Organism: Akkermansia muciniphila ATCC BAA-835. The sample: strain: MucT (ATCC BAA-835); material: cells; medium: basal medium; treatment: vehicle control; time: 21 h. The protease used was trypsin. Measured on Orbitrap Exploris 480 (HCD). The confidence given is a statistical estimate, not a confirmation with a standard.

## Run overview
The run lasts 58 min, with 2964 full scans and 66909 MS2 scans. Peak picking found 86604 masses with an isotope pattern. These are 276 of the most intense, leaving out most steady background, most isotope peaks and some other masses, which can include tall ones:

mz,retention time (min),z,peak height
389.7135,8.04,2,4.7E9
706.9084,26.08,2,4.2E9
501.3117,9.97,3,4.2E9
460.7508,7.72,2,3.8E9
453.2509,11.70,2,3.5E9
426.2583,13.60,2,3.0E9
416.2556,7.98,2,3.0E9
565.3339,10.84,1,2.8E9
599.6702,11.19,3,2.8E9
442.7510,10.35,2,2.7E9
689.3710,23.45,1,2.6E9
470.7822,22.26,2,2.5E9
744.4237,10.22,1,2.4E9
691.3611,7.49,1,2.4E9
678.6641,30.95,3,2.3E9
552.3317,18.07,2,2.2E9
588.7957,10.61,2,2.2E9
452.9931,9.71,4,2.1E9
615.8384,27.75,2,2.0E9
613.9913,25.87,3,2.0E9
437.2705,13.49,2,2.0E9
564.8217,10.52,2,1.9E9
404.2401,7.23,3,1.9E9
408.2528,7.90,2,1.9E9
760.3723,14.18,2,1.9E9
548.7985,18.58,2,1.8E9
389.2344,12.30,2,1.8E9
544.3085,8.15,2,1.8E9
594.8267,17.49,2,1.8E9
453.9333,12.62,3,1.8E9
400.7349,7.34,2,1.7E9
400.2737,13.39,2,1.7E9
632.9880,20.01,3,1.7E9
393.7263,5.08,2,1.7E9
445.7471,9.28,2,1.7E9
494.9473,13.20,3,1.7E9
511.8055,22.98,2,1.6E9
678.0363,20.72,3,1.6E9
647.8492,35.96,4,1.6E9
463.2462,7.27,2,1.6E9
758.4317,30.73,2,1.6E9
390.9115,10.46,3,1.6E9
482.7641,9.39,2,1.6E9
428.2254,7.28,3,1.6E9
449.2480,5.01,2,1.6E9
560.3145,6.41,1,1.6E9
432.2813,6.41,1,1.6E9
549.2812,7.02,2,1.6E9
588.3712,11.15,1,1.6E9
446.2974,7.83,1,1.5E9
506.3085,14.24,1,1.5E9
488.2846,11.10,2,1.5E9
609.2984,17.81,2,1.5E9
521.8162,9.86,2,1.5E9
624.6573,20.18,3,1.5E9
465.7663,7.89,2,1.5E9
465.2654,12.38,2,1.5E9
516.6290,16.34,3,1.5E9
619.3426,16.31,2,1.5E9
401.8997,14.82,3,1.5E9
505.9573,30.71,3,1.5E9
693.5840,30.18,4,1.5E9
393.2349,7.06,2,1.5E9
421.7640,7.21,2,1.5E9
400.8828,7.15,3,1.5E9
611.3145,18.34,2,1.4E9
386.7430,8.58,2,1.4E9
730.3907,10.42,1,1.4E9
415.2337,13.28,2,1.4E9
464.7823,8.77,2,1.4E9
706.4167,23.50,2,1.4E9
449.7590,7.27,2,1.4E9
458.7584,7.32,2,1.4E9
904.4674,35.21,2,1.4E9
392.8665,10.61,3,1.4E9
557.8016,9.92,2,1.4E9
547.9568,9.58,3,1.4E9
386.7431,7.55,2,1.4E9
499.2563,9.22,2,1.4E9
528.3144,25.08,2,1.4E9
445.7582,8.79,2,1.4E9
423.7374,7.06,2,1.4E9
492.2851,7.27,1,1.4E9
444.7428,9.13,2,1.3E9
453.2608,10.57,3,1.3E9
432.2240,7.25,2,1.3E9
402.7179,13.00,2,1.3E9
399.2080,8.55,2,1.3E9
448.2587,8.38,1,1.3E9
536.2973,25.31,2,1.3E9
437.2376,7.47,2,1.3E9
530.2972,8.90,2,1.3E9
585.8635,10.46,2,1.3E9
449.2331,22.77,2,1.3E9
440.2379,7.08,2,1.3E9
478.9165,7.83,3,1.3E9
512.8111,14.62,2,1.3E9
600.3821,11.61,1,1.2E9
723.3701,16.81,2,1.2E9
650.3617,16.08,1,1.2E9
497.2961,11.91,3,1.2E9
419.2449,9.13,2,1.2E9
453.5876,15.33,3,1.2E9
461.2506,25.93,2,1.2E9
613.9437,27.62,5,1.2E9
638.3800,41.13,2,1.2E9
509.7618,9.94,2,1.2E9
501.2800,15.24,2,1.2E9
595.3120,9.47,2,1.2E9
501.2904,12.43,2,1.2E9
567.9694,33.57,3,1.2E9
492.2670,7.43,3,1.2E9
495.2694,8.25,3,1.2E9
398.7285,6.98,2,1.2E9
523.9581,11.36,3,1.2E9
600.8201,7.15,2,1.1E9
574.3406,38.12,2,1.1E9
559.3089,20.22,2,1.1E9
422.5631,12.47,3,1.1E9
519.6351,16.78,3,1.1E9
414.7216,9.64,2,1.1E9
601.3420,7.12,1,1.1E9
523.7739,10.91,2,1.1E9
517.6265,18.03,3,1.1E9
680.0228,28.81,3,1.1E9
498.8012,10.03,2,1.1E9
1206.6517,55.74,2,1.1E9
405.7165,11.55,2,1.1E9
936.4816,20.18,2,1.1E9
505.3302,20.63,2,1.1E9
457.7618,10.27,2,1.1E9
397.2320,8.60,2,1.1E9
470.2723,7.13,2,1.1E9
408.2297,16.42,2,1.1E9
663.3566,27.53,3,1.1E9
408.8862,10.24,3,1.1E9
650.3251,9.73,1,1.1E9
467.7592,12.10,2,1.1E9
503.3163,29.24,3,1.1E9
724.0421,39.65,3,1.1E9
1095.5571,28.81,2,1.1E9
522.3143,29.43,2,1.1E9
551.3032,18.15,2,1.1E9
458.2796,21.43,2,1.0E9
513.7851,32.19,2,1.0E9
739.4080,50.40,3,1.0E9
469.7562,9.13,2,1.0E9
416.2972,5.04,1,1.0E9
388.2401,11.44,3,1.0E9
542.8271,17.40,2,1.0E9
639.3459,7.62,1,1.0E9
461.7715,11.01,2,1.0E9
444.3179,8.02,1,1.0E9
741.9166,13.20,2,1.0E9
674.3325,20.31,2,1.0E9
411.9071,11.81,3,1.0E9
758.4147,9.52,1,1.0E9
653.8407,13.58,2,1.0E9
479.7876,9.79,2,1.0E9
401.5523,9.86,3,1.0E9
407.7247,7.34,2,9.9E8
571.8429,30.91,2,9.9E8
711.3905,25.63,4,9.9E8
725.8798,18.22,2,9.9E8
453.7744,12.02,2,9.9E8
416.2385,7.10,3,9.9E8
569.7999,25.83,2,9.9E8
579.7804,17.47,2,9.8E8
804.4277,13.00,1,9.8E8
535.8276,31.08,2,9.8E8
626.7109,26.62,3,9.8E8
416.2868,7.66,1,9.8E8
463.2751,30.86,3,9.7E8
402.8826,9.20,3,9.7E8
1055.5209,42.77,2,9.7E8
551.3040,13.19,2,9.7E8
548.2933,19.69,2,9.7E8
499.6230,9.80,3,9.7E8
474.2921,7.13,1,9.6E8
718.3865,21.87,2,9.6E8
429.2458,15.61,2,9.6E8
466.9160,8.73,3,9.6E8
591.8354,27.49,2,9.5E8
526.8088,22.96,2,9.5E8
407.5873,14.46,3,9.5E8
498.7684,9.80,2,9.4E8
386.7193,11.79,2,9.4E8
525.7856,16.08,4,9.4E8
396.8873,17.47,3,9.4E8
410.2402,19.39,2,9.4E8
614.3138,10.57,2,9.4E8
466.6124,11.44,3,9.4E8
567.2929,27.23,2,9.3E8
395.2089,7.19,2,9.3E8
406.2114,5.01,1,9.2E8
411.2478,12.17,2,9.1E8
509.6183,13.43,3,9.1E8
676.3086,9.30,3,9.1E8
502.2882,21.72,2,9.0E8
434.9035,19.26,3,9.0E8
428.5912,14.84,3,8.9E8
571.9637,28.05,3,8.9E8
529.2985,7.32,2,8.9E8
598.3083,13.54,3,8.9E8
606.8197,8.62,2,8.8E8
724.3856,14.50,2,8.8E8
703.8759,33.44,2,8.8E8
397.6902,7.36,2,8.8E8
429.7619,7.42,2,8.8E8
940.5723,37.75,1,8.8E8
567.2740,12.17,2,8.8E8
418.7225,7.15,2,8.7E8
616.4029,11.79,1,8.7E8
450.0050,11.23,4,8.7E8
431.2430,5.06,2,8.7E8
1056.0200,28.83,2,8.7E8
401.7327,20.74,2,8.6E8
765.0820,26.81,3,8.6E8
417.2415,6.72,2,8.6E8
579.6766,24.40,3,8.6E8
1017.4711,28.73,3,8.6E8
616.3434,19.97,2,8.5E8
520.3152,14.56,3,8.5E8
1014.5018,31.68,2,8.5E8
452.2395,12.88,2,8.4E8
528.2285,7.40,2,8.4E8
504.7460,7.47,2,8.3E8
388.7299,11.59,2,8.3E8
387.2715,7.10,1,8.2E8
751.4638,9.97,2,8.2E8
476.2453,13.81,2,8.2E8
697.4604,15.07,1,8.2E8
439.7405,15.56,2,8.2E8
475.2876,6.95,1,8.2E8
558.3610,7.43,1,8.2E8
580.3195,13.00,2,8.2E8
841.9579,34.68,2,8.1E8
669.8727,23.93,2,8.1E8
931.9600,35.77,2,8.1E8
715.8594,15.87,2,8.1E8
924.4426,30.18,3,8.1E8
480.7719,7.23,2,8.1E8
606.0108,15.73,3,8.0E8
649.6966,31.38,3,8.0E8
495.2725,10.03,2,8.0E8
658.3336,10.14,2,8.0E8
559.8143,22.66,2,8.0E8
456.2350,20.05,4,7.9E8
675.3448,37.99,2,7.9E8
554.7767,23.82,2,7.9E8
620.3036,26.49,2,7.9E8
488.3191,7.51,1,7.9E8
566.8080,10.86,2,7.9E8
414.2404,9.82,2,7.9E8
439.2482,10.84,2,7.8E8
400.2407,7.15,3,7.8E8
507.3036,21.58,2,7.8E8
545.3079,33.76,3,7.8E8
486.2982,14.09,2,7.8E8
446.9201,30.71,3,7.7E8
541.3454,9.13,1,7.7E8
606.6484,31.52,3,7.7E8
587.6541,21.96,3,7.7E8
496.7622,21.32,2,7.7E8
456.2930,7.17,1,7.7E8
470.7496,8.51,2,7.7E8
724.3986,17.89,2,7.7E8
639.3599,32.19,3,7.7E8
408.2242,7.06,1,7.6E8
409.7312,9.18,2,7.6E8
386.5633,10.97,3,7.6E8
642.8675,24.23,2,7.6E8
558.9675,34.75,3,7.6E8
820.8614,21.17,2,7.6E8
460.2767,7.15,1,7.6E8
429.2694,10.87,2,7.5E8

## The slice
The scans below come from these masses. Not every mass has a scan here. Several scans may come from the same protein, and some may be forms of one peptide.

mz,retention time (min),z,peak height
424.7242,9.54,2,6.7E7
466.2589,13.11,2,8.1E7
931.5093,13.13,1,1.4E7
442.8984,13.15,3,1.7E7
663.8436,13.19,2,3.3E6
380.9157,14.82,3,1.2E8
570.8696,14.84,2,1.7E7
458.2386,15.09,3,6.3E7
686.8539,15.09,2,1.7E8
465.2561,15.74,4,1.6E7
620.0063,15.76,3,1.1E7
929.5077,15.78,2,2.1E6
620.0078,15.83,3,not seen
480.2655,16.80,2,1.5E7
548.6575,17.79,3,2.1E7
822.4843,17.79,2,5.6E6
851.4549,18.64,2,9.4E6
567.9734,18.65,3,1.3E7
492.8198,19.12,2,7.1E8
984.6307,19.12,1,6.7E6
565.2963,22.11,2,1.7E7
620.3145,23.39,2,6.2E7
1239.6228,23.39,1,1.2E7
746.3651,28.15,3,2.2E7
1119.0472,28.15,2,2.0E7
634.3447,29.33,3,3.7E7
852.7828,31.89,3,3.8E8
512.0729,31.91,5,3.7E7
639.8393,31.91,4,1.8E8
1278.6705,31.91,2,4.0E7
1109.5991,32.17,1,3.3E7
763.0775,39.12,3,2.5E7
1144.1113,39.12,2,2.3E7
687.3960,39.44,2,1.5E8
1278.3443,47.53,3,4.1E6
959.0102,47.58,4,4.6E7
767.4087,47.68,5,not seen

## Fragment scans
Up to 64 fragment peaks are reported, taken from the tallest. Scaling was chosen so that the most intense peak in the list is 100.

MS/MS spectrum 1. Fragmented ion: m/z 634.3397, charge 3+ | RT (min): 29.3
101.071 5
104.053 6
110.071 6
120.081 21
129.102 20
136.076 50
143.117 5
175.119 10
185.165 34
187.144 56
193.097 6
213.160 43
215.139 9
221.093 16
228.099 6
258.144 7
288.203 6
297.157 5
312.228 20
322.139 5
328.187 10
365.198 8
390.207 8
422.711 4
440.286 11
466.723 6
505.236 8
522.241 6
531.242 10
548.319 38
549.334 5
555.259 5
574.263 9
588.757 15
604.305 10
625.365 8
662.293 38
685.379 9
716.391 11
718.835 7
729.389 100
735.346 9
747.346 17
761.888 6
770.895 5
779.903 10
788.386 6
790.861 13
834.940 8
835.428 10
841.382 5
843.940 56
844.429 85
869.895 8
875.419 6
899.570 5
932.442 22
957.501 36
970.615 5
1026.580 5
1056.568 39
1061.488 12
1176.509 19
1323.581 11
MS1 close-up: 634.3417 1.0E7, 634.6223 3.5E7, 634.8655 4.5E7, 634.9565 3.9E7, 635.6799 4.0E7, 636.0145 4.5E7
Ions assigned: y11++ at 729.389, a2 at 187.144, y14++ at 843.940, Imm-Y at 136.076, y1-H2O at 129.102, y12++ at 779.903, y14-NH3++ at 835.428, b2 at 215.139, y14-H2O++ at 834.940, y2-H2O at 258.144, y12-H2O++ at 770.895
Top candidate: TIGATTLDEYRKYIEK [60%]
Source protein: Chaperone protein ClpB (clpB, B2UQD4), if the peptide is right
Further peaks fit a co-eluting peptide: YGTSGLFDEGSCHPYLR [z=3] - y1 at 175.119, b2 at 221.093, y2 at 288.203, b3 at 322.139, y4 at 548.319, y5 at 685.379, y6 at 788.386, y7 at 875.419, y8 at 932.442, y9 at 1061.488, y10 at 1176.509, y11 at 1323.581

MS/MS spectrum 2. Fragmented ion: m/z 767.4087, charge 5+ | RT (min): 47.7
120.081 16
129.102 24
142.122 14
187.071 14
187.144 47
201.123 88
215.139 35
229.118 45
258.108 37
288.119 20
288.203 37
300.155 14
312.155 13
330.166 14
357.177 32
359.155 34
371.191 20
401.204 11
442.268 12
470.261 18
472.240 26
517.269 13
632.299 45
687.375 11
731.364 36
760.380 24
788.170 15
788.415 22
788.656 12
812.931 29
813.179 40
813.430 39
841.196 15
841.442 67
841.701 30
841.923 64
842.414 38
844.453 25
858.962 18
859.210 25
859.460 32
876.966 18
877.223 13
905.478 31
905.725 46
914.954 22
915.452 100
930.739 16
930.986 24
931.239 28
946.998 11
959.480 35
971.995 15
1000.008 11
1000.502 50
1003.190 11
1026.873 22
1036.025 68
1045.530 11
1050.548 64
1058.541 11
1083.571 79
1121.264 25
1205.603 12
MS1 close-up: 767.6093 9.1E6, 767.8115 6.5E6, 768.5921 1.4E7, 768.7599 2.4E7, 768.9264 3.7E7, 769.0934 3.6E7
Ions assigned: y30+++ at 1083.571, y19-NH3++ at 1036.025, y29+++ at 1050.548, a2 at 187.144, y6 at 632.299, DAA internal at 258.108, y7 at 731.364, y9 at 959.480, b2 at 215.139, TDAA internal at 359.155, b24+++ at 859.460, b5 at 472.240, y8 at 844.453, y31+++ at 1121.264, y28+++ at 1026.873, TDA internal at 288.119, DAAI internal at 371.191, Imm-F at 120.081, b3 at 330.166, y5 at 517.269, b3-H2O at 312.155, y10 at 1058.541, y27+++ at 1003.190, b4 at 401.204
Top candidate: ITDAAIVAAATLSDRYISDRFLPDKAVDLVDEAAAR [90%]
Source protein: Chaperone protein ClpB (clpB, B2UQD4)

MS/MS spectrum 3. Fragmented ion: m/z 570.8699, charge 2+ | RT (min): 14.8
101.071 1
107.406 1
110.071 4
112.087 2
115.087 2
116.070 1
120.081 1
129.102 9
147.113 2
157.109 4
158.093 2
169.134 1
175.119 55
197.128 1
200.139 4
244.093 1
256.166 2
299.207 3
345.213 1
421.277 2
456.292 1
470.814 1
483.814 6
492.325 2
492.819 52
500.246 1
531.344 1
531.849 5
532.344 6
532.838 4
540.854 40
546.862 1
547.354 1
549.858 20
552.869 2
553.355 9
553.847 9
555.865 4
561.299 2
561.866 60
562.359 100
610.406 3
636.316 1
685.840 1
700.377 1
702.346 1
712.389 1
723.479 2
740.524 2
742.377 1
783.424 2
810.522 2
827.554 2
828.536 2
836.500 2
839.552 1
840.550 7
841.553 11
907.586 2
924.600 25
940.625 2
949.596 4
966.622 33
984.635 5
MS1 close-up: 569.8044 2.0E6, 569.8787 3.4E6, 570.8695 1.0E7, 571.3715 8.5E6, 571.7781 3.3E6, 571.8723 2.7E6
Ions assigned: prec-NH3++ at 562.359, prec-H2O++ at 561.866, y1 at 175.119, y8++ at 492.819, b8 at 966.622, b8++ at 483.814, y8 at 984.635, y1-H2O at 157.109, b8-NH3 at 949.596, b5 at 610.406, b7 at 810.522, Imm-R-NH3 at 112.087, b6 at 723.479, y1-NH3 at 158.093, y4 at 531.344, Imm-Q at 101.071
Top candidate: RVLQILSRR [95%]
Source protein: Chaperone protein ClpB (clpB, B2UQD4)

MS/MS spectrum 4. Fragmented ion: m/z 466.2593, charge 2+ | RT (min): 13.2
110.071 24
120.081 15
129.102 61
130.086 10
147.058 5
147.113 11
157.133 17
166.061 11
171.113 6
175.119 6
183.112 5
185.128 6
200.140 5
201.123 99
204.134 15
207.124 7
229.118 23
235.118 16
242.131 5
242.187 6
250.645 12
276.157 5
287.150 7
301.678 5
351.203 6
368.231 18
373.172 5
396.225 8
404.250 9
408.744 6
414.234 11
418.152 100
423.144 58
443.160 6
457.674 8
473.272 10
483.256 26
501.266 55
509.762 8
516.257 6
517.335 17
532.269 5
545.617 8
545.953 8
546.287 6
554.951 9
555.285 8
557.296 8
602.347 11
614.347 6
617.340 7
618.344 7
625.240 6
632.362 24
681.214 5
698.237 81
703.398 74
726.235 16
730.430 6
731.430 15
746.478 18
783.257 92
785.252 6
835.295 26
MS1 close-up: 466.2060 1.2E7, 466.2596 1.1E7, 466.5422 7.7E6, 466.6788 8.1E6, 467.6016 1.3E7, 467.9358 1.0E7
Ions assigned: a2 at 201.123, y6 at 703.398, y1-H2O at 129.102, y5 at 632.362, b2 at 229.118, y4 at 517.335, y1 at 147.113, y1-NH3 at 130.086, y3 at 404.250, y5-H2O at 614.347, y7++ at 408.744, y2 at 276.157
Top candidate: DLADLKEK [99%]
Source protein: Chaperone protein ClpB (clpB, B2UQD4)

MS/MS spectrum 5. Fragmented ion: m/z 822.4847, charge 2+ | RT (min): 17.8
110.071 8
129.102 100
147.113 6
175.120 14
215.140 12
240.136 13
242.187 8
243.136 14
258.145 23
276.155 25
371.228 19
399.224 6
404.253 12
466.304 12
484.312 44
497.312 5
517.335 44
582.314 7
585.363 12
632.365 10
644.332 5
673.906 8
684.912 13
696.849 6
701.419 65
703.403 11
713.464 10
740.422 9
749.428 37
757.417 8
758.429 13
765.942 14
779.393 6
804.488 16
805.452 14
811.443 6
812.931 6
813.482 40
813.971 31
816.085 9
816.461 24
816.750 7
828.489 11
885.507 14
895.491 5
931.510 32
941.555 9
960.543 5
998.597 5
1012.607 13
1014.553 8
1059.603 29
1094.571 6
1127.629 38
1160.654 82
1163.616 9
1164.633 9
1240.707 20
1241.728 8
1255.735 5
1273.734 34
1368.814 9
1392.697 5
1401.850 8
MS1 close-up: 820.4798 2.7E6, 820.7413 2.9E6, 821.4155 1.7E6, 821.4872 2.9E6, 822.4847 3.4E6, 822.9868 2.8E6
Against scan 4, the neutral mass is about 712.45 Da heavier. The peaks in common include scan 4's y1, y2, y3, y4, y5 and y6. Shifted by that mass: scan 4's b2 to 941.555 (b8 here).
Ions assigned: y1-H2O at 129.102, y10 at 1160.654, y12++ at 701.419, y4 at 517.335, b4 at 484.312, prec-H2O++ at 813.482, b10 at 1127.629, b13++ at 749.428, y11 at 1273.734, y8 at 931.510, prec-NH3++ at 813.971, y9 at 1059.603, y2 at 276.155, y2-H2O at 258.145, b11 at 1240.707, b3 at 371.228, y13++ at 765.942, b2 at 243.136, b9 at 1012.607, b12++ at 684.912, b4-H2O at 466.304, b5 at 585.363, a2 at 215.140, y3 at 404.253, y6 at 703.403, b7 at 828.489, y5 at 632.365, b6 at 713.464, b12 at 1368.814, b8 at 941.555, b13-H2O++ at 740.422, y13-NH3++ at 757.417, y12 at 1401.850, KI internal at 242.187, y1 at 147.113, b7-NH3 at 811.443, y11-H2O at 1255.735
Top candidate: LEKITKDLADLKEK [99%]
Source protein: Chaperone protein ClpB (clpB, B2UQD4)

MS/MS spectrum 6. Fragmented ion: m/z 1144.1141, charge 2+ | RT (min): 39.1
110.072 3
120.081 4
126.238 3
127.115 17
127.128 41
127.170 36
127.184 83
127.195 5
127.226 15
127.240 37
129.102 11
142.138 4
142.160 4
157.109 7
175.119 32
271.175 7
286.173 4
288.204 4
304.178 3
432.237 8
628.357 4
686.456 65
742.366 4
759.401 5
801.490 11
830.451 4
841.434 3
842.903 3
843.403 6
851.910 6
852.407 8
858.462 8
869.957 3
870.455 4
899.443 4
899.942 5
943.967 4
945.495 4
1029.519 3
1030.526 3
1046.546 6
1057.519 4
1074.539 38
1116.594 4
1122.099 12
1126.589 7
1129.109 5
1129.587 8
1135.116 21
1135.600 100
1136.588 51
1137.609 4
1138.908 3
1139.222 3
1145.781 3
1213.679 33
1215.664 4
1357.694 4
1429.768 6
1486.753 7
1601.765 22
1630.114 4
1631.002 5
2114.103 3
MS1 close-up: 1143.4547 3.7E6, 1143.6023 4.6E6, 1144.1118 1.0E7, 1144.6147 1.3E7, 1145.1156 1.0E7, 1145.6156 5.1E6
Ions assigned: prec-NH3++ at 1135.600, y6 at 686.456, b9 at 1074.539, y11 at 1213.679, y1 at 175.119, b14 at 1601.765, prec-H2O++ at 1135.116, y7 at 801.490, b3 at 432.237, b15++ 13C at 852.407, b7 at 858.462, y1-H2O at 157.109, b13 at 1486.753, y2-NH3 at 271.175, b15++ at 851.910, y13 at 1429.768, b15-NH3++ at 843.403, a9 at 1046.546, b6 at 759.401, b16-NH3++ at 899.942, b9-NH3 at 1057.519, b8 at 945.495, b5 at 628.357, b6-NH3 at 742.366, Imm-F at 120.081, b16-H2O++ at 899.443, b17++ at 943.967, b12 at 1357.694, y2 at 288.204, y15++ at 830.451, b7-NH3 at 841.434, y19-NH3 at 2114.103, b15-H2O++ at 842.903, b2 at 304.178
Top candidate: RFQPVMVSEPSVEDTIAILR [99%]
Source protein: Chaperone protein ClpB (clpB, B2UQD4)

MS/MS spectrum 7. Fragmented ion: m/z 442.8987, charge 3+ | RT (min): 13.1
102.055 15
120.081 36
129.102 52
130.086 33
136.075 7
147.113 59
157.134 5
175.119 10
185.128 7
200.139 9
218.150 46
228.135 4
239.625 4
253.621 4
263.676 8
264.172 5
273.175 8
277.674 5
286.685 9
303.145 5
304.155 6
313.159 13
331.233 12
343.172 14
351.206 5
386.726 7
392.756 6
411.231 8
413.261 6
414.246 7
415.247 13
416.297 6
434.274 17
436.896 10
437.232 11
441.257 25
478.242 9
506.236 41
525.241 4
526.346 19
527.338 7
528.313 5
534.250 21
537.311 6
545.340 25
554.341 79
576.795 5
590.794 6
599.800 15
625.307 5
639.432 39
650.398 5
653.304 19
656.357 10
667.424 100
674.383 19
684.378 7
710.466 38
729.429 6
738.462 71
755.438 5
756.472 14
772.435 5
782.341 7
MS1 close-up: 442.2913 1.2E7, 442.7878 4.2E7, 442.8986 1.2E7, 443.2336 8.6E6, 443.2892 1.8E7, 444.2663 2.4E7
Ions assigned: y1 at 147.113, y1-H2O at 129.102, b4 at 506.236, Imm-F at 120.081, y1-NH3 at 130.086, y4 at 545.340, b8++ at 534.250, b5 at 653.304, y5 at 674.383, Imm-E at 102.055, RGE internal at 343.172, prec-H2O+++ 13C at 437.232, prec-H2O+++ at 436.896, y3-NH3++ at 200.139, a4 at 478.242, y4++ at 273.175, y6++ at 411.231, b6 at 782.341, Imm-Y at 136.075, b9++ at 590.794, y3 at 416.297, b2-NH3 at 303.145, y4-H2O++ at 264.172, a5 at 625.307, y4-NH3 at 528.313, b4++ at 253.621, b8-H2O++ at 525.241
Top candidate: YRGEFEERLK [99%]
Source protein: Chaperone protein ClpB (clpB, B2UQD4)
Further peaks fit a co-eluting peptide: RLNGILAK [z=2] - y2 at 218.150, y3 at 331.233, b4 at 441.257, b5 at 554.341, b6 at 667.424, b7 at 738.462

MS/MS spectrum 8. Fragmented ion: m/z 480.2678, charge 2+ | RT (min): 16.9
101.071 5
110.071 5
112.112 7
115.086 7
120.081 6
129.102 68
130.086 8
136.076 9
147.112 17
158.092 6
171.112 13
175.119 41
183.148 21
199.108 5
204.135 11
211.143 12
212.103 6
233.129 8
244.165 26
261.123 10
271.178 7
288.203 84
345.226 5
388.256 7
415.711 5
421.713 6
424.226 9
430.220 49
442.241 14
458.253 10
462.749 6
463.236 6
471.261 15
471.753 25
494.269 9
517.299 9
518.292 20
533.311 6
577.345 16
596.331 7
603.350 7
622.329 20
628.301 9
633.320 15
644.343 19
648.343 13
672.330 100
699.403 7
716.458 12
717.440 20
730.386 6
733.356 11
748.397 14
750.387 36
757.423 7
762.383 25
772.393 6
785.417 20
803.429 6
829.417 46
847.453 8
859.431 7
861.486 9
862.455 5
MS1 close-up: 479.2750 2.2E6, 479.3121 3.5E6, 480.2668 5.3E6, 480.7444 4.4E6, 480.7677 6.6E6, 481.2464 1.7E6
Ions assigned: b6 at 672.330, y2 at 288.203, y7-NH3 at 829.417, y1 at 175.119, prec-NH3++ at 471.753, b7 at 785.417, y4 at 518.292, prec-H2O++ at 471.261, y5 at 633.320, b4 at 442.241, b2 at 171.112, b4-H2O at 424.226, y2-NH3 at 271.178, a7 at 757.423, y6-NH3 at 772.393, y1-NH3 at 158.092
Top candidate: IGRDTEIR [98%]
Source protein: Chaperone protein ClpB (clpB, B2UQD4)

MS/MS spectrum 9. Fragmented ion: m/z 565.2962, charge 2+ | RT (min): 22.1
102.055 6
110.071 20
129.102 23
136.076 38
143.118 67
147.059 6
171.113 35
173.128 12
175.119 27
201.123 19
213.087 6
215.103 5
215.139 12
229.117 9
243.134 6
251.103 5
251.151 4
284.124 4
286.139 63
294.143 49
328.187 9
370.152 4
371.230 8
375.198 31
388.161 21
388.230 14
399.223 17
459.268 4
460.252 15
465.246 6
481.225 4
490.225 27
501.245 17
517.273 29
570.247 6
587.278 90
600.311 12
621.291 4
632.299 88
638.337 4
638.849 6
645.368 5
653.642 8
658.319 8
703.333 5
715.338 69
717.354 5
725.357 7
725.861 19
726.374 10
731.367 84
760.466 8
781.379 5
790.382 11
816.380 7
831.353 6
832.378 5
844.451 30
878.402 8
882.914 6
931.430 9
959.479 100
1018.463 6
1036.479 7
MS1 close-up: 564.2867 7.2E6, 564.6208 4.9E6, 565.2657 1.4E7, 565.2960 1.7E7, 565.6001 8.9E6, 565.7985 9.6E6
Against scan 2, the neutral mass is about 2703.43 Da lighter. Shared peaks include that scan's y5, y6, y7, y8 and y9.
Ions assigned: y9 at 959.479, y6 at 632.299, y7 at 731.367, a2 at 143.118, b3 at 286.139, b2 at 171.113, y8 at 844.451, y5 at 517.273, y1 at 175.119, DL-CO internal at 201.123, b4 at 399.223, y4 at 388.230, VDL internal at 328.187, DL internal at 229.117, a4 at 371.230, Imm-E at 102.055, VD internal at 215.103
Top candidate: AVDLVDEAAAR [99%]
Source protein: Chaperone protein ClpB (clpB, B2UQD4)
Further peaks fit a co-eluting peptide: SYHLVDYTGAPDAER [z=3] - b2 at 251.103, y3 at 375.198, b3 at 388.161, y4 at 490.225, b4 at 501.245, y5 at 587.278, b5 at 600.311, y6 at 658.319, b6 at 715.338, y8 at 816.380, b7 at 878.402, b9 at 1036.479

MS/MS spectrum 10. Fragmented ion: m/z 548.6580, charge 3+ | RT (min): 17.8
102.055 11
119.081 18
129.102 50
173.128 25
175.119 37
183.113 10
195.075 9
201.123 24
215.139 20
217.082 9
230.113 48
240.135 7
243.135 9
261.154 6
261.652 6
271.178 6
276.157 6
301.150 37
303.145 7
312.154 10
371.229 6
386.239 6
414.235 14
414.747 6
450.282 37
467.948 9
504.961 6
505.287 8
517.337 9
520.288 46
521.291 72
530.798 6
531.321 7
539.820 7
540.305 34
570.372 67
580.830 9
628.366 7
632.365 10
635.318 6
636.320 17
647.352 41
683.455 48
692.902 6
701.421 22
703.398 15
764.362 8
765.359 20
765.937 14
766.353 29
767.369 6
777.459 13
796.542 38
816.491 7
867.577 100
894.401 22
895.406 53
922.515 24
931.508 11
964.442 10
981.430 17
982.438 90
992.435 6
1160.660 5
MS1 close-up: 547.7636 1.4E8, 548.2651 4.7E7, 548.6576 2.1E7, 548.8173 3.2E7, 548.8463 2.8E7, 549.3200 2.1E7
The same neutral mass as scan 5, in a different charge state and at about the same time. Shared peaks include that scan's y2, y4, y5, y6, y8, y10, y12++ and y13++.
Ions assigned: y1-H2O at 129.102, y12++ at 701.421, a2 at 215.139, y6 at 703.398, y13++ at 765.937, Imm-E at 102.055, y8 at 931.508, y5 at 632.365, y10++ at 580.830, y12+++ at 467.948, b2 at 243.135, y4 at 517.337, y11-H2O++ at 628.366, y7 at 816.491, y3-H2O at 386.239, b7++ at 414.747, y12-NH3++ at 692.902, b3 at 371.229, y2 at 276.157, y10 at 1160.660
Top candidate: LEKITKDLADLKEK [99%]
Source protein: Chaperone protein ClpB (clpB, B2UQD4)
Further peaks fit a co-eluting peptide: TQAILPLRGK [z=2] - b2 at 230.113, b3 at 301.150, b4 at 414.235, y5 at 570.372, y6 at 683.455, y7 at 796.542, y8 at 867.577

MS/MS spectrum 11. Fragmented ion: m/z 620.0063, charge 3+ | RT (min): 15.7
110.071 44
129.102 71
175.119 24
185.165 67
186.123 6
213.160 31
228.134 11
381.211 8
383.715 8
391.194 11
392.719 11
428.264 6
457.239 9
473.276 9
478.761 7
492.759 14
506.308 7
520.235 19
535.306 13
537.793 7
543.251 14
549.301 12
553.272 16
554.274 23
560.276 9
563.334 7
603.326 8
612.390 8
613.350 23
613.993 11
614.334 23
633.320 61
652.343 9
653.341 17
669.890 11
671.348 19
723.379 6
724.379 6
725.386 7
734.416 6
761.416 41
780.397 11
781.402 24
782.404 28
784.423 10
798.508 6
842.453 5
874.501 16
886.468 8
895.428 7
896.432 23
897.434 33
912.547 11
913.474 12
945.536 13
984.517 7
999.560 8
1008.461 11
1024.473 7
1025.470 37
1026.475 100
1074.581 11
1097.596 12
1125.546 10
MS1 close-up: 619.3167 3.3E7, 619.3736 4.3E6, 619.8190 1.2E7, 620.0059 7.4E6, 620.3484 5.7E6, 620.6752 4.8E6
Ions assigned: y5 at 633.320, y6 at 761.416, y1 at 175.119, b10++ at 613.350, prec-NH3+++ at 614.334, y4 at 520.235, b5 at 671.348, b5-H2O at 653.341, y7 at 874.501, b4 at 543.251, b8++ at 492.759, y8 at 945.536, b9++ at 549.301, b9 at 1097.596, b7 at 913.474, b11++ at 669.890, b6++ at 392.719, y9 at 1074.581, y3 at 391.194, y8++ at 473.276, b7++ at 457.239, b6-H2O++ at 383.715, y6++ at 381.211, b8 at 984.517, y9++ at 537.793, b12++ at 734.416, b14++ at 842.453
Top candidate: REQEKIEALKLESER [99%]
Source protein: Chaperone protein ClpB (clpB, B2UQD4)
Further peaks fit a co-eluting peptide: LVEDGAVYQSR [z=2] - b2 at 213.160, y4 at 553.272, y5 at 652.343, y6 at 723.379, y7 at 780.397, y8 at 895.428, y9 at 1024.473

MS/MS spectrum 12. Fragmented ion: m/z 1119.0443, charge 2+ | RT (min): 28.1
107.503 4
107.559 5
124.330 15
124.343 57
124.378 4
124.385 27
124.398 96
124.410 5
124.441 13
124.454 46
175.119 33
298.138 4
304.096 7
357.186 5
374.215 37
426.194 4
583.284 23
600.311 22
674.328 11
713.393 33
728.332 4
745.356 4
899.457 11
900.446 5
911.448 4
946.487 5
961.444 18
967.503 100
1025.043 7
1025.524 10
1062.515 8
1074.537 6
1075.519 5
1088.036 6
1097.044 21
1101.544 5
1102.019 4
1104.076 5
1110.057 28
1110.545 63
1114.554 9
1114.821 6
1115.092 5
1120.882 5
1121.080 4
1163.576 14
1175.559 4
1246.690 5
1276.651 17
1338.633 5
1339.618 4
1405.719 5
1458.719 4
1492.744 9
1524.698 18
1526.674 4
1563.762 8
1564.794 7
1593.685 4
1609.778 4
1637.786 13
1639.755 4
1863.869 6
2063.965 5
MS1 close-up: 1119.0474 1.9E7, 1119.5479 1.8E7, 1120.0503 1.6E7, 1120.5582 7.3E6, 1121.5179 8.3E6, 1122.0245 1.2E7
Ions assigned: y17++ at 967.503, prec-NH3++ at 1110.545, y3 at 374.215, y1 at 175.119, y6 at 713.393, y5-NH3 at 583.284, y5 at 600.311, b14 at 1524.698, b9 at 961.444, y11 at 1276.651, y10 at 1163.576, b15 at 1637.786, b6 at 674.328, y8 at 899.457, y13 at 1492.744, y9 at 1062.515, y14 at 1563.762, b3 at 304.096, b10 at 1074.537, b17 at 1863.869, b12 at 1338.633, y3-NH3 at 357.186, b7 at 745.356, b11 at 1175.559, b7-NH3 at 728.332, a15 at 1609.778, PEA internal at 298.138
Top candidate: MGDLTRASEITYGELPEAQR [99%]
Source protein: Chaperone protein ClpB (clpB, B2UQD4)

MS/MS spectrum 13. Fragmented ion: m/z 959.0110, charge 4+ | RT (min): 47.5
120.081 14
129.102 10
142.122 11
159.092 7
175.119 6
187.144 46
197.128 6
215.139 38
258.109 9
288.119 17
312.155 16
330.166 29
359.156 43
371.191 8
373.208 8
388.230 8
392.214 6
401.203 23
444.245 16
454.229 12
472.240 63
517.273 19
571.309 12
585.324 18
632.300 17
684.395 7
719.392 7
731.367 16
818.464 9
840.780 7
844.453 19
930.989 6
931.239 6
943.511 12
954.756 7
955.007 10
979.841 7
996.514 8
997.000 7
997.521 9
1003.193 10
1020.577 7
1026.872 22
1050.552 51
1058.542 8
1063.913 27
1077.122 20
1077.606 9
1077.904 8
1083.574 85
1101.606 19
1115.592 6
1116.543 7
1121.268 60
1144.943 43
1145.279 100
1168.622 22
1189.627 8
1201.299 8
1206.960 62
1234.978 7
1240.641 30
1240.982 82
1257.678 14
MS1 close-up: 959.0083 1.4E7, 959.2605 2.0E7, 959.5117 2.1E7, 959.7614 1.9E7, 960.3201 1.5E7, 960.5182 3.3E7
The same neutral mass as scan 2, in a different charge state and at about the same time. The peaks in common include that scan's y7, y8, y10, y27+++, y28+++, y29+++, y30+++ and y31+++.
Ions assigned: y32+++ 13C at 1145.279, y30+++ at 1083.574, y35+++ 13C at 1240.982, b5 at 472.240, y34+++ at 1206.960, y31+++ at 1121.268, y29+++ at 1050.552, a2 at 187.144, TDAA internal at 359.156, y32+++ at 1144.943, b2 at 215.139, y35+++ at 1240.641, b3 at 330.166, b4 at 401.203, y33+++ at 1168.622, y28+++ at 1026.872, y5 at 517.273, y8 at 844.453, b6 at 585.324, TDA internal at 288.119, y6 at 632.300, a5 at 444.245, b3-H2O at 312.155, y7 at 731.367, Imm-F at 120.081, y12 at 1257.678, y17++ at 943.511, b5-H2O at 454.229, y27+++ at 1003.193, prec-NH3++++ 13C at 955.007, DAA internal at 258.109, DAAI internal at 371.191, a4 at 373.208, y4 at 388.230, y10 at 1058.542, y22+++ at 840.780, b7 at 684.395, prec-NH3++++ at 954.756, b2-H2O at 197.128, y1 at 175.119
Top candidate: ITDAAIVAAATLSDRYISDRFLPDKAVDLVDEAAAR [99%]
Source protein: Chaperone protein ClpB (clpB, B2UQD4)

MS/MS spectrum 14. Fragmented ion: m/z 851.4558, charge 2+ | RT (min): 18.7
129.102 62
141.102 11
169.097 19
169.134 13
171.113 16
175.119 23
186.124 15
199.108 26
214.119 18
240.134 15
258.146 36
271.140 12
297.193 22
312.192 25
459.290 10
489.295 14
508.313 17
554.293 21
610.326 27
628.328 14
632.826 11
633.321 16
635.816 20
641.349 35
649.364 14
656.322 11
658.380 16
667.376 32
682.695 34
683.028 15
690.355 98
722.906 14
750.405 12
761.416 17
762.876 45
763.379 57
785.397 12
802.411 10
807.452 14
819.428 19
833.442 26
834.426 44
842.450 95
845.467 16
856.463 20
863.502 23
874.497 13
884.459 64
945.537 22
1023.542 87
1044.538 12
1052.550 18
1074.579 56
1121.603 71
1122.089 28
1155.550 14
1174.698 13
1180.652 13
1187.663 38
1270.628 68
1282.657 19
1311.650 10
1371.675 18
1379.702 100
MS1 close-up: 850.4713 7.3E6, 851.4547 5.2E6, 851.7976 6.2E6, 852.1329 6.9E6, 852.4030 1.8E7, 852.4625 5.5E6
Relative to scan 11, the neutral mass is about 156.10 Da lighter. Recurring here: that scan's y1, y5, y6, y7, y8 and y9.
Ions assigned: prec-H2O++ at 842.450, y9 at 1074.579, y10 at 1187.663, b5-H2O at 610.326, y1 at 175.119, y8 at 945.537, y6 at 761.416, y11++ at 658.380, y5 at 633.321, b5 at 628.328, y12++ at 722.906, y7 at 874.497
Top candidate: EQEKIEALKLESER [99%]
Source protein: Chaperone protein ClpB (clpB, B2UQD4)
Further peaks fit a co-eluting peptide: AAARQEASVPAKTPEELQQEELR [z=3] - b3 at 214.119, y6 at 802.411, b9 at 884.459, y8 at 1044.538, b11 at 1052.550, y10 at 1270.628, y11 at 1371.675

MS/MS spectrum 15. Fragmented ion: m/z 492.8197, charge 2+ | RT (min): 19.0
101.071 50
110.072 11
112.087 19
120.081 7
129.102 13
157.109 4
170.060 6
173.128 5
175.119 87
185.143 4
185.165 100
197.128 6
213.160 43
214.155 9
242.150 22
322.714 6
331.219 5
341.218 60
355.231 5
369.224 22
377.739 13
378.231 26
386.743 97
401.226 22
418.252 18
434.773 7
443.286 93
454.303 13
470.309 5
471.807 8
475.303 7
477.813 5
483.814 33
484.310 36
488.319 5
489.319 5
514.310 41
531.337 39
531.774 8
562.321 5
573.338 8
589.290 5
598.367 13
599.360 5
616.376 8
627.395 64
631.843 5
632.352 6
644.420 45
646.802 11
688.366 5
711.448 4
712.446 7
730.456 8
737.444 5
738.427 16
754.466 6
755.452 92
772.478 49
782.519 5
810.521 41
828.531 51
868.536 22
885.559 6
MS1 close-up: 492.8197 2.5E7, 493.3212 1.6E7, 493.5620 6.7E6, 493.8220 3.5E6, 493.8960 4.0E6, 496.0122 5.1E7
Against scan 3, the neutral mass is about 156.10 Da lighter. Recurring here: scan 3's y1 and y4. Shifted by that mass: scan 3's b5 to 454.303 (b4 here), b8 to 810.521 (b7 here).
Ions assigned: a2 at 185.165, y6++ at 386.743, y7++ at 443.286, y6-NH3 at 755.452, y1 at 175.119, y5-NH3 at 627.395, b3 at 341.218, Imm-Q at 101.071, y6 at 772.478, y5 at 644.420, b2 at 213.160, b7 at 810.521, y4-NH3 at 514.310, y4 at 531.337, prec-NH3++ at 484.310, prec-H2O++ at 483.814, y6-NH3++ at 378.231, y3-NH3 at 401.226, y7-NH3 at 868.536, LQ internal at 242.150, Imm-R-NH3 at 112.087, y3 at 418.252, b4 at 454.303, y6-H2O++ at 377.739, LQ-CO internal at 214.155, y7-NH3++ at 434.773, y5++ at 322.714, y7 at 885.559, y6-H2O at 754.466, LQI internal at 355.231, y2 at 331.219, ILSR internal at 470.309, a7 at 782.519, y1-H2O at 157.109
Top candidate: VLQILSRR [99%]
Source protein: Chaperone protein ClpB (clpB, B2UQD4)

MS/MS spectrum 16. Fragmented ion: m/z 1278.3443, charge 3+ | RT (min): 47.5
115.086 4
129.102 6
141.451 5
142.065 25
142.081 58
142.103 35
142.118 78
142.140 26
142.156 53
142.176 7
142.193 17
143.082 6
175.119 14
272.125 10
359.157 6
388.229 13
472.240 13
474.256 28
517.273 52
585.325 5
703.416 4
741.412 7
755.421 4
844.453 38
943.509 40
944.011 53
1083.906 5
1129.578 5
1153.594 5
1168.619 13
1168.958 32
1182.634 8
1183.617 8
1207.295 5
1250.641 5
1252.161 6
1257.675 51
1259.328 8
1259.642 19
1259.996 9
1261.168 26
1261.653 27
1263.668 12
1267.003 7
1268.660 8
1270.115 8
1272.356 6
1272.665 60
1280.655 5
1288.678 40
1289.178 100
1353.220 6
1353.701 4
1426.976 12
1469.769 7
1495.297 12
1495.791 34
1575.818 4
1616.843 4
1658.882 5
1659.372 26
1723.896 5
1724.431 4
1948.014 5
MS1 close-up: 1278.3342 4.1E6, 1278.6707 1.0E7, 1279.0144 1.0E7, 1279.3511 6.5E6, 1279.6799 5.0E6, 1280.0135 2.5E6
Same neutral mass as scan 13, at another charge and at about the same time. Shared peaks include scan 13's b6, y1, y4, y5, y8, y12, y17++ and y33+++.
Ions assigned: b24++ 13C at 1289.178, prec-NH3+++ at 1272.665, y17++ 13C at 944.011, y5 at 517.273, y12 at 1257.675, y17++ at 943.509, b24++ at 1288.678, y8 at 844.453, y27-NH3++ at 1495.791, y33+++ 13C at 1168.958, y1 at 175.119, y4 at 388.229, y33+++ at 1168.619, b5 at 472.240, b28++ at 1495.297, EAA internal at 272.125, b22++ at 1182.634, b15 at 1469.769, y22-NH3++ at 1252.161, TDAA internal at 359.157, prec-H2O+++ at 1272.356, y11 at 1129.578, b31++ at 1658.882, b6 at 585.325, b19 at 1948.014, b8 at 755.421
Top candidate: ITDAAIVAAATLSDRYISDRFLPDKAVDLVDEAAAR [90%]
Source protein: Chaperone protein ClpB (clpB, B2UQD4)

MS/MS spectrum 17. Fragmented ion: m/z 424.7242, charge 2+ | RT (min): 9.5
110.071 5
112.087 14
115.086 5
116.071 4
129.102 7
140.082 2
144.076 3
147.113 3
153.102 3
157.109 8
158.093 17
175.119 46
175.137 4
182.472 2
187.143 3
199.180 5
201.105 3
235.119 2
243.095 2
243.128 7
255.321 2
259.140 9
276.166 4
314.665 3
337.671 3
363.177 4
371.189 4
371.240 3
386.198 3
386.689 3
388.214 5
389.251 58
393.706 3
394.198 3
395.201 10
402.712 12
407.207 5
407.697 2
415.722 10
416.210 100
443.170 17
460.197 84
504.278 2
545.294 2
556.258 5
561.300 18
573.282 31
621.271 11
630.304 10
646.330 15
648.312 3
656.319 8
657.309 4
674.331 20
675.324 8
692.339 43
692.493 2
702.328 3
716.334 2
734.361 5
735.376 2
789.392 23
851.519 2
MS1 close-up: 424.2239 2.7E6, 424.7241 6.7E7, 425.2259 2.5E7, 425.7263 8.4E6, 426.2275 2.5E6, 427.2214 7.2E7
Ions assigned: prec-NH3++ at 416.210, b4 at 460.197, y3 at 389.251, y1 at 175.119, y6 at 692.339, b5 at 573.282, b6 at 674.331, y5 at 561.300, y1-NH3 at 158.093, b4-NH3 at 443.170, a6 at 646.330, Imm-R-NH3 at 112.087, prec-H2O++ at 415.722, y2-NH3 at 259.140, y1-H2O at 157.109, b6-H2O at 656.319, b5-NH3 at 556.258, y2 at 276.166, b6-NH3 at 657.309, y3-H2O at 371.240, b6++ at 337.671, y4 at 504.278
Top candidate: RMGDLTR [99%]
Source protein: Chaperone protein ClpB (clpB, B2UQD4)

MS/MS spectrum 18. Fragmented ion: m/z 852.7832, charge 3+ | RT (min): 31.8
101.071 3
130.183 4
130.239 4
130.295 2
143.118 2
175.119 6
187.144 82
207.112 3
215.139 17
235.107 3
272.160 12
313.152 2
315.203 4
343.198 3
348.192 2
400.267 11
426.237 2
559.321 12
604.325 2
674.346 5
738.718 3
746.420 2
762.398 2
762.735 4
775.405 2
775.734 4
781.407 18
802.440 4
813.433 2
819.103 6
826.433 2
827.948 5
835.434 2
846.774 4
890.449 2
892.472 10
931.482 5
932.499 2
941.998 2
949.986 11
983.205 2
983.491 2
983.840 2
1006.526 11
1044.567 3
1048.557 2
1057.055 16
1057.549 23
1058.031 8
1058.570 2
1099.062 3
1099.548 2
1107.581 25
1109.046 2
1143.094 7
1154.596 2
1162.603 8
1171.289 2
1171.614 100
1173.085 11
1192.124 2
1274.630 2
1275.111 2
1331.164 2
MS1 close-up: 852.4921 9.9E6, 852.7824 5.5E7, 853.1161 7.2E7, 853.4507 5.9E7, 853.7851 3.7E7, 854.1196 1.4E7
Ions assigned: y20++ at 1171.614, a2 at 187.144, y18++ at 1107.581, y17++ 13C at 1057.549, y20+++ at 781.407, b2 at 215.139, y17++ at 1057.055, b3 at 272.160, y5 at 559.321, y15++ at 949.986, y16++ at 1006.526, y14++ at 892.472, y20-H2O++ at 1162.603, y19++ at 1143.094, y21+++ at 819.103, y1 at 175.119, y13++ at 827.948, y6 at 674.346, y8 at 931.482, prec-H2O+++ at 846.774, a4 at 315.203, y7 at 802.440, y19+++ 13C at 762.735, b4 at 343.198, y18-NH3++ at 1099.062, y9 at 1044.567, b14++ at 813.433, y19+++ at 762.398, b5-H2O at 426.237, b16++ at 941.998, y10++ at 604.325, y12++ at 746.420
Top candidate: TIGATTLDEYRKYIEKDAALER [99%]
Source protein: Chaperone protein ClpB (clpB, B2UQD4)

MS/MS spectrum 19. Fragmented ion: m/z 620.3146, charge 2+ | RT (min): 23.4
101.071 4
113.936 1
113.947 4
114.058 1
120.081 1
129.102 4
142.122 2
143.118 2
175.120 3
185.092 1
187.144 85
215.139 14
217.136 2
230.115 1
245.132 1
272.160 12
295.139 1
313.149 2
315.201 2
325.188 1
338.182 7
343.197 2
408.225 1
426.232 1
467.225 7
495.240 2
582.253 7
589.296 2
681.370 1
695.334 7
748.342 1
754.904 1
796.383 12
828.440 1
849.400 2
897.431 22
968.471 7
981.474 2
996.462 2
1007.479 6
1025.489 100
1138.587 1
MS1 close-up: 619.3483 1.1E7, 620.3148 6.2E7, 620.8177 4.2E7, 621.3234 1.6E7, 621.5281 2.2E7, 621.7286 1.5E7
Against scan 18, the neutral mass is about 1316.71 Da lighter. Recurring here: that scan's b2, b3, b4 and y1.
Ions assigned: y9 at 1025.489, a2 at 187.144, y7 at 897.431, b2 at 215.139, y6 at 796.383, b3 at 272.160, y5 at 695.334, y8 at 968.471, y3 at 467.225, y4 at 582.253, y2 at 338.182, y9-H2O at 1007.479, y1 at 175.120, b4 at 343.197, a4 at 315.201, b5-H2O at 426.232, GAT internal at 230.115, b4-H2O at 325.188
Top candidate: TIGATTLDEYR [99%]
Source protein: Chaperone protein ClpB (clpB, B2UQD4)

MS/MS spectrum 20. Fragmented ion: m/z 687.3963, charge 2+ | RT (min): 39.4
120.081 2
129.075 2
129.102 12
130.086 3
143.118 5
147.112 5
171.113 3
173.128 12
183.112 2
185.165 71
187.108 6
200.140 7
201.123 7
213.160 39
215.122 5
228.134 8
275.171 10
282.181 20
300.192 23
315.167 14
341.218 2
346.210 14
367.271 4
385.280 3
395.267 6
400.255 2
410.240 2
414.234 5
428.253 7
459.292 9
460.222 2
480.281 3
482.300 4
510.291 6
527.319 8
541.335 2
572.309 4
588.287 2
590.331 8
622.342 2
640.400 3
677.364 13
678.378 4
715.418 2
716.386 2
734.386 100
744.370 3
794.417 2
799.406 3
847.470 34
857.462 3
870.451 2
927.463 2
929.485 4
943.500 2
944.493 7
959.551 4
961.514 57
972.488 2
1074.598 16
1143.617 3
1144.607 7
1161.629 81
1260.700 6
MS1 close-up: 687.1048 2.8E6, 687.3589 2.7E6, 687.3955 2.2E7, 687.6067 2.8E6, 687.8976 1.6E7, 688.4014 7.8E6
Ions assigned: y8 at 734.386, y12 at 1161.629, a2 at 185.165, y10 at 961.514, b2 at 213.160, y9 at 847.470, b3 at 300.192, b3-H2O at 282.181, y11 at 1074.598, SLN internal at 315.167, y4 at 346.210, y7 at 677.364, y1-H2O at 129.102, y3 at 275.171, y5 at 459.292, LN internal at 228.134, b5 at 527.319, y6 at 590.331, y2-NH3 at 201.123, y12-NH3 at 1144.607, y10-NH3 at 944.493, SLNI internal at 428.253, y2-H2O at 200.140, y13 at 1260.700, b5-NH3 at 510.291, VS internal at 187.108, b4-H2O at 395.267, y1 at 147.112, IG-CO internal at 143.118, VSLN internal at 414.234, y12-H2O++ at 572.309, IG internal at 171.113, y12-H2O at 1143.617, y1-NH3 at 130.086, b6 at 640.400, LNI internal at 341.218, y10-H2O at 943.500, y13-NH3++ at 622.342
Top candidate: IVSLNIGSMLAGAK [99%]
Source protein: Chaperone protein ClpB (clpB, B2UQD4)

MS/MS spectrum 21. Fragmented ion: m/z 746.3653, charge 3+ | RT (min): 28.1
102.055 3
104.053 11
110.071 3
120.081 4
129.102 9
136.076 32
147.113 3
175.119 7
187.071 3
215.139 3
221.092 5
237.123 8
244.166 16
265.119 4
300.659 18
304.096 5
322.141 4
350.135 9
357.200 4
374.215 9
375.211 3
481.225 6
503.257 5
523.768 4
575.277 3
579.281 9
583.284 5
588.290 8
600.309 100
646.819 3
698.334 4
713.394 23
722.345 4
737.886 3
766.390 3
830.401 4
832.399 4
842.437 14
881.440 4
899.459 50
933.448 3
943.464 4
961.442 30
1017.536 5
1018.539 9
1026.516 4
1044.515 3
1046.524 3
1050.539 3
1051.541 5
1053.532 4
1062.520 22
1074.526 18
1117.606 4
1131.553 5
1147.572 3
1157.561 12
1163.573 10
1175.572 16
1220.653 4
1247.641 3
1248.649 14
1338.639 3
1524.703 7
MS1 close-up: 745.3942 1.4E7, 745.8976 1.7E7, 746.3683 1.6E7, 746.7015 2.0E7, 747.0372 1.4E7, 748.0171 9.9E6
Same neutral mass as scan 12, at another charge and at about the same time. Recurring here: scan 12's b14, y1, y3, y5, y6, y8, y9 and y10.
Ions assigned: y5 at 600.309, y8 at 899.459, Imm-Y at 136.076, b9 at 961.442, y6 at 713.394, y9 at 1062.520, y5++ at 300.659, b10 at 1074.526, b11 at 1175.572, y7 at 842.437, b11-H2O at 1157.561, Imm-M at 104.053, y10 at 1163.573, y3 at 374.215, YGE internal at 350.135, b11-H2O++ at 579.281, b11++ at 588.290, TY-CO internal at 237.123, y1 at 175.119, b14 at 1524.703, b9++ at 481.225, y4 at 503.257, y5-NH3 at 583.284, b3 at 304.096, YG internal at 221.092, y19++ at 1053.532, b8 at 832.399, y6++ at 357.200, y8-H2O at 881.440, TYG internal at 322.141, b13++ at 698.334, TY internal at 265.119, Imm-E at 102.055, GE internal at 187.071, LT internal at 215.139, a10 at 1046.524, a11 at 1147.572, y9-H2O at 1044.515, b12 at 1338.639, a9 at 933.448
Top candidate: MGDLTRASEITYGELPEAQR [99%]
Source protein: Chaperone protein ClpB (clpB, B2UQD4)

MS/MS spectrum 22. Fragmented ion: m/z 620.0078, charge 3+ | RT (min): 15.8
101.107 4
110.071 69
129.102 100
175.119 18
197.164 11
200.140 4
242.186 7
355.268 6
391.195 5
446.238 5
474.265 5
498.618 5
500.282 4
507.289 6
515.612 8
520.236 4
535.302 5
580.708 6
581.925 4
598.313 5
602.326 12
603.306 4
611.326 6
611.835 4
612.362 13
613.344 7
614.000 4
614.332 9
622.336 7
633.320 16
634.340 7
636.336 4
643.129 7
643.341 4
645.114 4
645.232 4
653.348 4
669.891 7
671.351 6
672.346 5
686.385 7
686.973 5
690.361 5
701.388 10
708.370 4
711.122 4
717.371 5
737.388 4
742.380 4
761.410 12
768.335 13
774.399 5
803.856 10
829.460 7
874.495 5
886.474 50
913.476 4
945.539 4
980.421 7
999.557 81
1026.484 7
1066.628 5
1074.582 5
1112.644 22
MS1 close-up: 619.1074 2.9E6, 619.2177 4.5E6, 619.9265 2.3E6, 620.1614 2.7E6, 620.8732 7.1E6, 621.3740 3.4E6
Same precursor as scan 11 and at about the same time. Recurring here: scan 11's y1, y3, y4, y5, y6, y7, y8 and y9.
Ions assigned: y1 at 175.119, y5 at 633.320, y6 at 761.410, prec-NH3+++ at 614.332, b10++ at 613.344, b11++ at 669.891, b5 at 671.351, y3 at 391.195, y7 at 874.495, y9 at 1074.582, Imm-K at 101.107, prec-H2O+++ at 614.000, y8 at 945.539, b7 at 913.476, y4 at 520.236
Top candidate: REQEKIEALKLESER [99%]
Source protein: Chaperone protein ClpB (clpB, B2UQD4)
Further peaks fit a co-eluting peptide: KIIGQVQAIDR [z=2] - b2 at 242.186, b3 at 355.268, y4 at 474.265, y5 at 602.326, y8 at 886.474, y9 at 999.557, b10 at 1066.628, y10 at 1112.644

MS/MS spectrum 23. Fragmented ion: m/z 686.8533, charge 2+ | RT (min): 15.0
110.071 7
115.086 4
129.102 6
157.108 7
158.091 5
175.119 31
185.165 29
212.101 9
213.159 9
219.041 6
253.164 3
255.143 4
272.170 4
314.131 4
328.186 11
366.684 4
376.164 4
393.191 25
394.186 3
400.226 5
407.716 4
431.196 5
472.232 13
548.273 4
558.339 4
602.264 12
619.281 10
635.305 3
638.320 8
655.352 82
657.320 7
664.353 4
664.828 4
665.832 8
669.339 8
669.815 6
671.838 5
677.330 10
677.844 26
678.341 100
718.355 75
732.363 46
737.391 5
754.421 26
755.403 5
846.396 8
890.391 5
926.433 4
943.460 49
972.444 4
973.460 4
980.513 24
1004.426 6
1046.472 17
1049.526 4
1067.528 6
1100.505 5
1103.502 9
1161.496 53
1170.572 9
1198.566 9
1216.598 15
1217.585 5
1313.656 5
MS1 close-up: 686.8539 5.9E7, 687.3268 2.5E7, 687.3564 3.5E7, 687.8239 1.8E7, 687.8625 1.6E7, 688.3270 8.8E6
Ions assigned: prec-NH3++ at 678.341, b6 at 655.352, y6 at 718.355, y1 at 175.119, prec-H2O++ at 677.844, b7 at 754.421, y3 at 393.191, b9 at 980.513, y11 at 1216.598, y5-NH3 at 602.264, y5 at 619.281, y10 at 1103.502, b6-NH3 at 638.320, y1-H2O at 157.108, y1-NH3 at 158.091, b7-NH3 at 737.391, b10-H2O at 1049.526, y3-NH3 at 376.164, b2-NH3 at 253.164
Top candidate: RIVNGDVPESMR [99%]
Source protein: Chaperone protein ClpB (clpB, B2UQD4)
Further peaks fit a co-eluting peptide: VIDCPNPSSGQTR [z=2] - b2 at 213.159, b3 at 328.186, b4 at 431.196, y7 at 732.363, y9 at 943.460, y10 at 1046.472, y11 at 1161.496

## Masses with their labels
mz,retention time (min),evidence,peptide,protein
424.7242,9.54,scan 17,RMGDLTR,clpB
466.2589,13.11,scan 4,DLADLKEK,clpB
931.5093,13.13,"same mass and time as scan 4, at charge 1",DLADLKEK,clpB
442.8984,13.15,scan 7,YRGEFEERLK,clpB
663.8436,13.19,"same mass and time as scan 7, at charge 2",YRGEFEERLK,clpB
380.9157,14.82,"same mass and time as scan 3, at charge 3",RVLQILSRR,clpB
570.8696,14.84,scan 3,RVLQILSRR,clpB
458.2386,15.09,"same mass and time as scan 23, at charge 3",RIVNGDVPESMR,clpB
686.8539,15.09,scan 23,RIVNGDVPESMR,clpB
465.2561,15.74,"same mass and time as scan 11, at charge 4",REQEKIEALKLESER,clpB
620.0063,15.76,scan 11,REQEKIEALKLESER,clpB
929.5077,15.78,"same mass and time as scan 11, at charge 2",REQEKIEALKLESER,clpB
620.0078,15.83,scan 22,REQEKIEALKLESER,clpB
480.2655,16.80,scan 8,IGRDTEIR,clpB
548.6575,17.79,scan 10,LEKITKDLADLKEK,clpB
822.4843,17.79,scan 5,LEKITKDLADLKEK,clpB
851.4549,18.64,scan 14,EQEKIEALKLESER,clpB
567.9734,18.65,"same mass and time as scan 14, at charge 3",EQEKIEALKLESER,clpB
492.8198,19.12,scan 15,VLQILSRR,clpB
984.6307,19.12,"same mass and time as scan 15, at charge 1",VLQILSRR,clpB
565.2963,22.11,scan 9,AVDLVDEAAAR,clpB
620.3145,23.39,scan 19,TIGATTLDEYR,clpB
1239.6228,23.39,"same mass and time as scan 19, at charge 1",TIGATTLDEYR,clpB
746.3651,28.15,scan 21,MGDLTRASEITYGELPEAQR,clpB
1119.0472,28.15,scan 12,MGDLTRASEITYGELPEAQR,clpB
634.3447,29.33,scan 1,TIGATTLDEYRKYIEK (uncertain),"clpB, if the peptide is right"
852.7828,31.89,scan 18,TIGATTLDEYRKYIEKDAALER,clpB
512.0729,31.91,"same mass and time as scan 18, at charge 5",TIGATTLDEYRKYIEKDAALER,clpB
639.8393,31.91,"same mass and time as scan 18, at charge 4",TIGATTLDEYRKYIEKDAALER,clpB
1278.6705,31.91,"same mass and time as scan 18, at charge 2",TIGATTLDEYRKYIEKDAALER,clpB
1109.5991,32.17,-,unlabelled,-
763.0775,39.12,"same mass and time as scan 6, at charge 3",RFQPVMVSEPSVEDTIAILR,clpB
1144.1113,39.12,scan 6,RFQPVMVSEPSVEDTIAILR,clpB
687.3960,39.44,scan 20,IVSLNIGSMLAGAK,clpB
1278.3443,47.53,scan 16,ITDAAIVAAATLSDRYISDRFLPDKAVDLVDEAAAR,clpB
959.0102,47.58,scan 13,ITDAAIVAAATLSDRYISDRFLPDKAVDLVDEAAAR,clpB
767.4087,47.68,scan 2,ITDAAIVAAATLSDRYISDRFLPDKAVDLVDEAAAR,clpB

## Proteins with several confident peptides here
- Scans 2, 3, 4, 5, 6, 7, 8, 9, 10, 11, 12, 13, 14, 15, 16, 17, 18, 19, 20, 21, 22 and 23: 17 peptides of Chaperone protein ClpB (clpB, B2UQD4). These scans cover residues 180-196, 221-232, 236-259, 309-350, 364-399, 440-453, 473-487 and 490-510 of its 860 residues. Scan 1 may belong here too.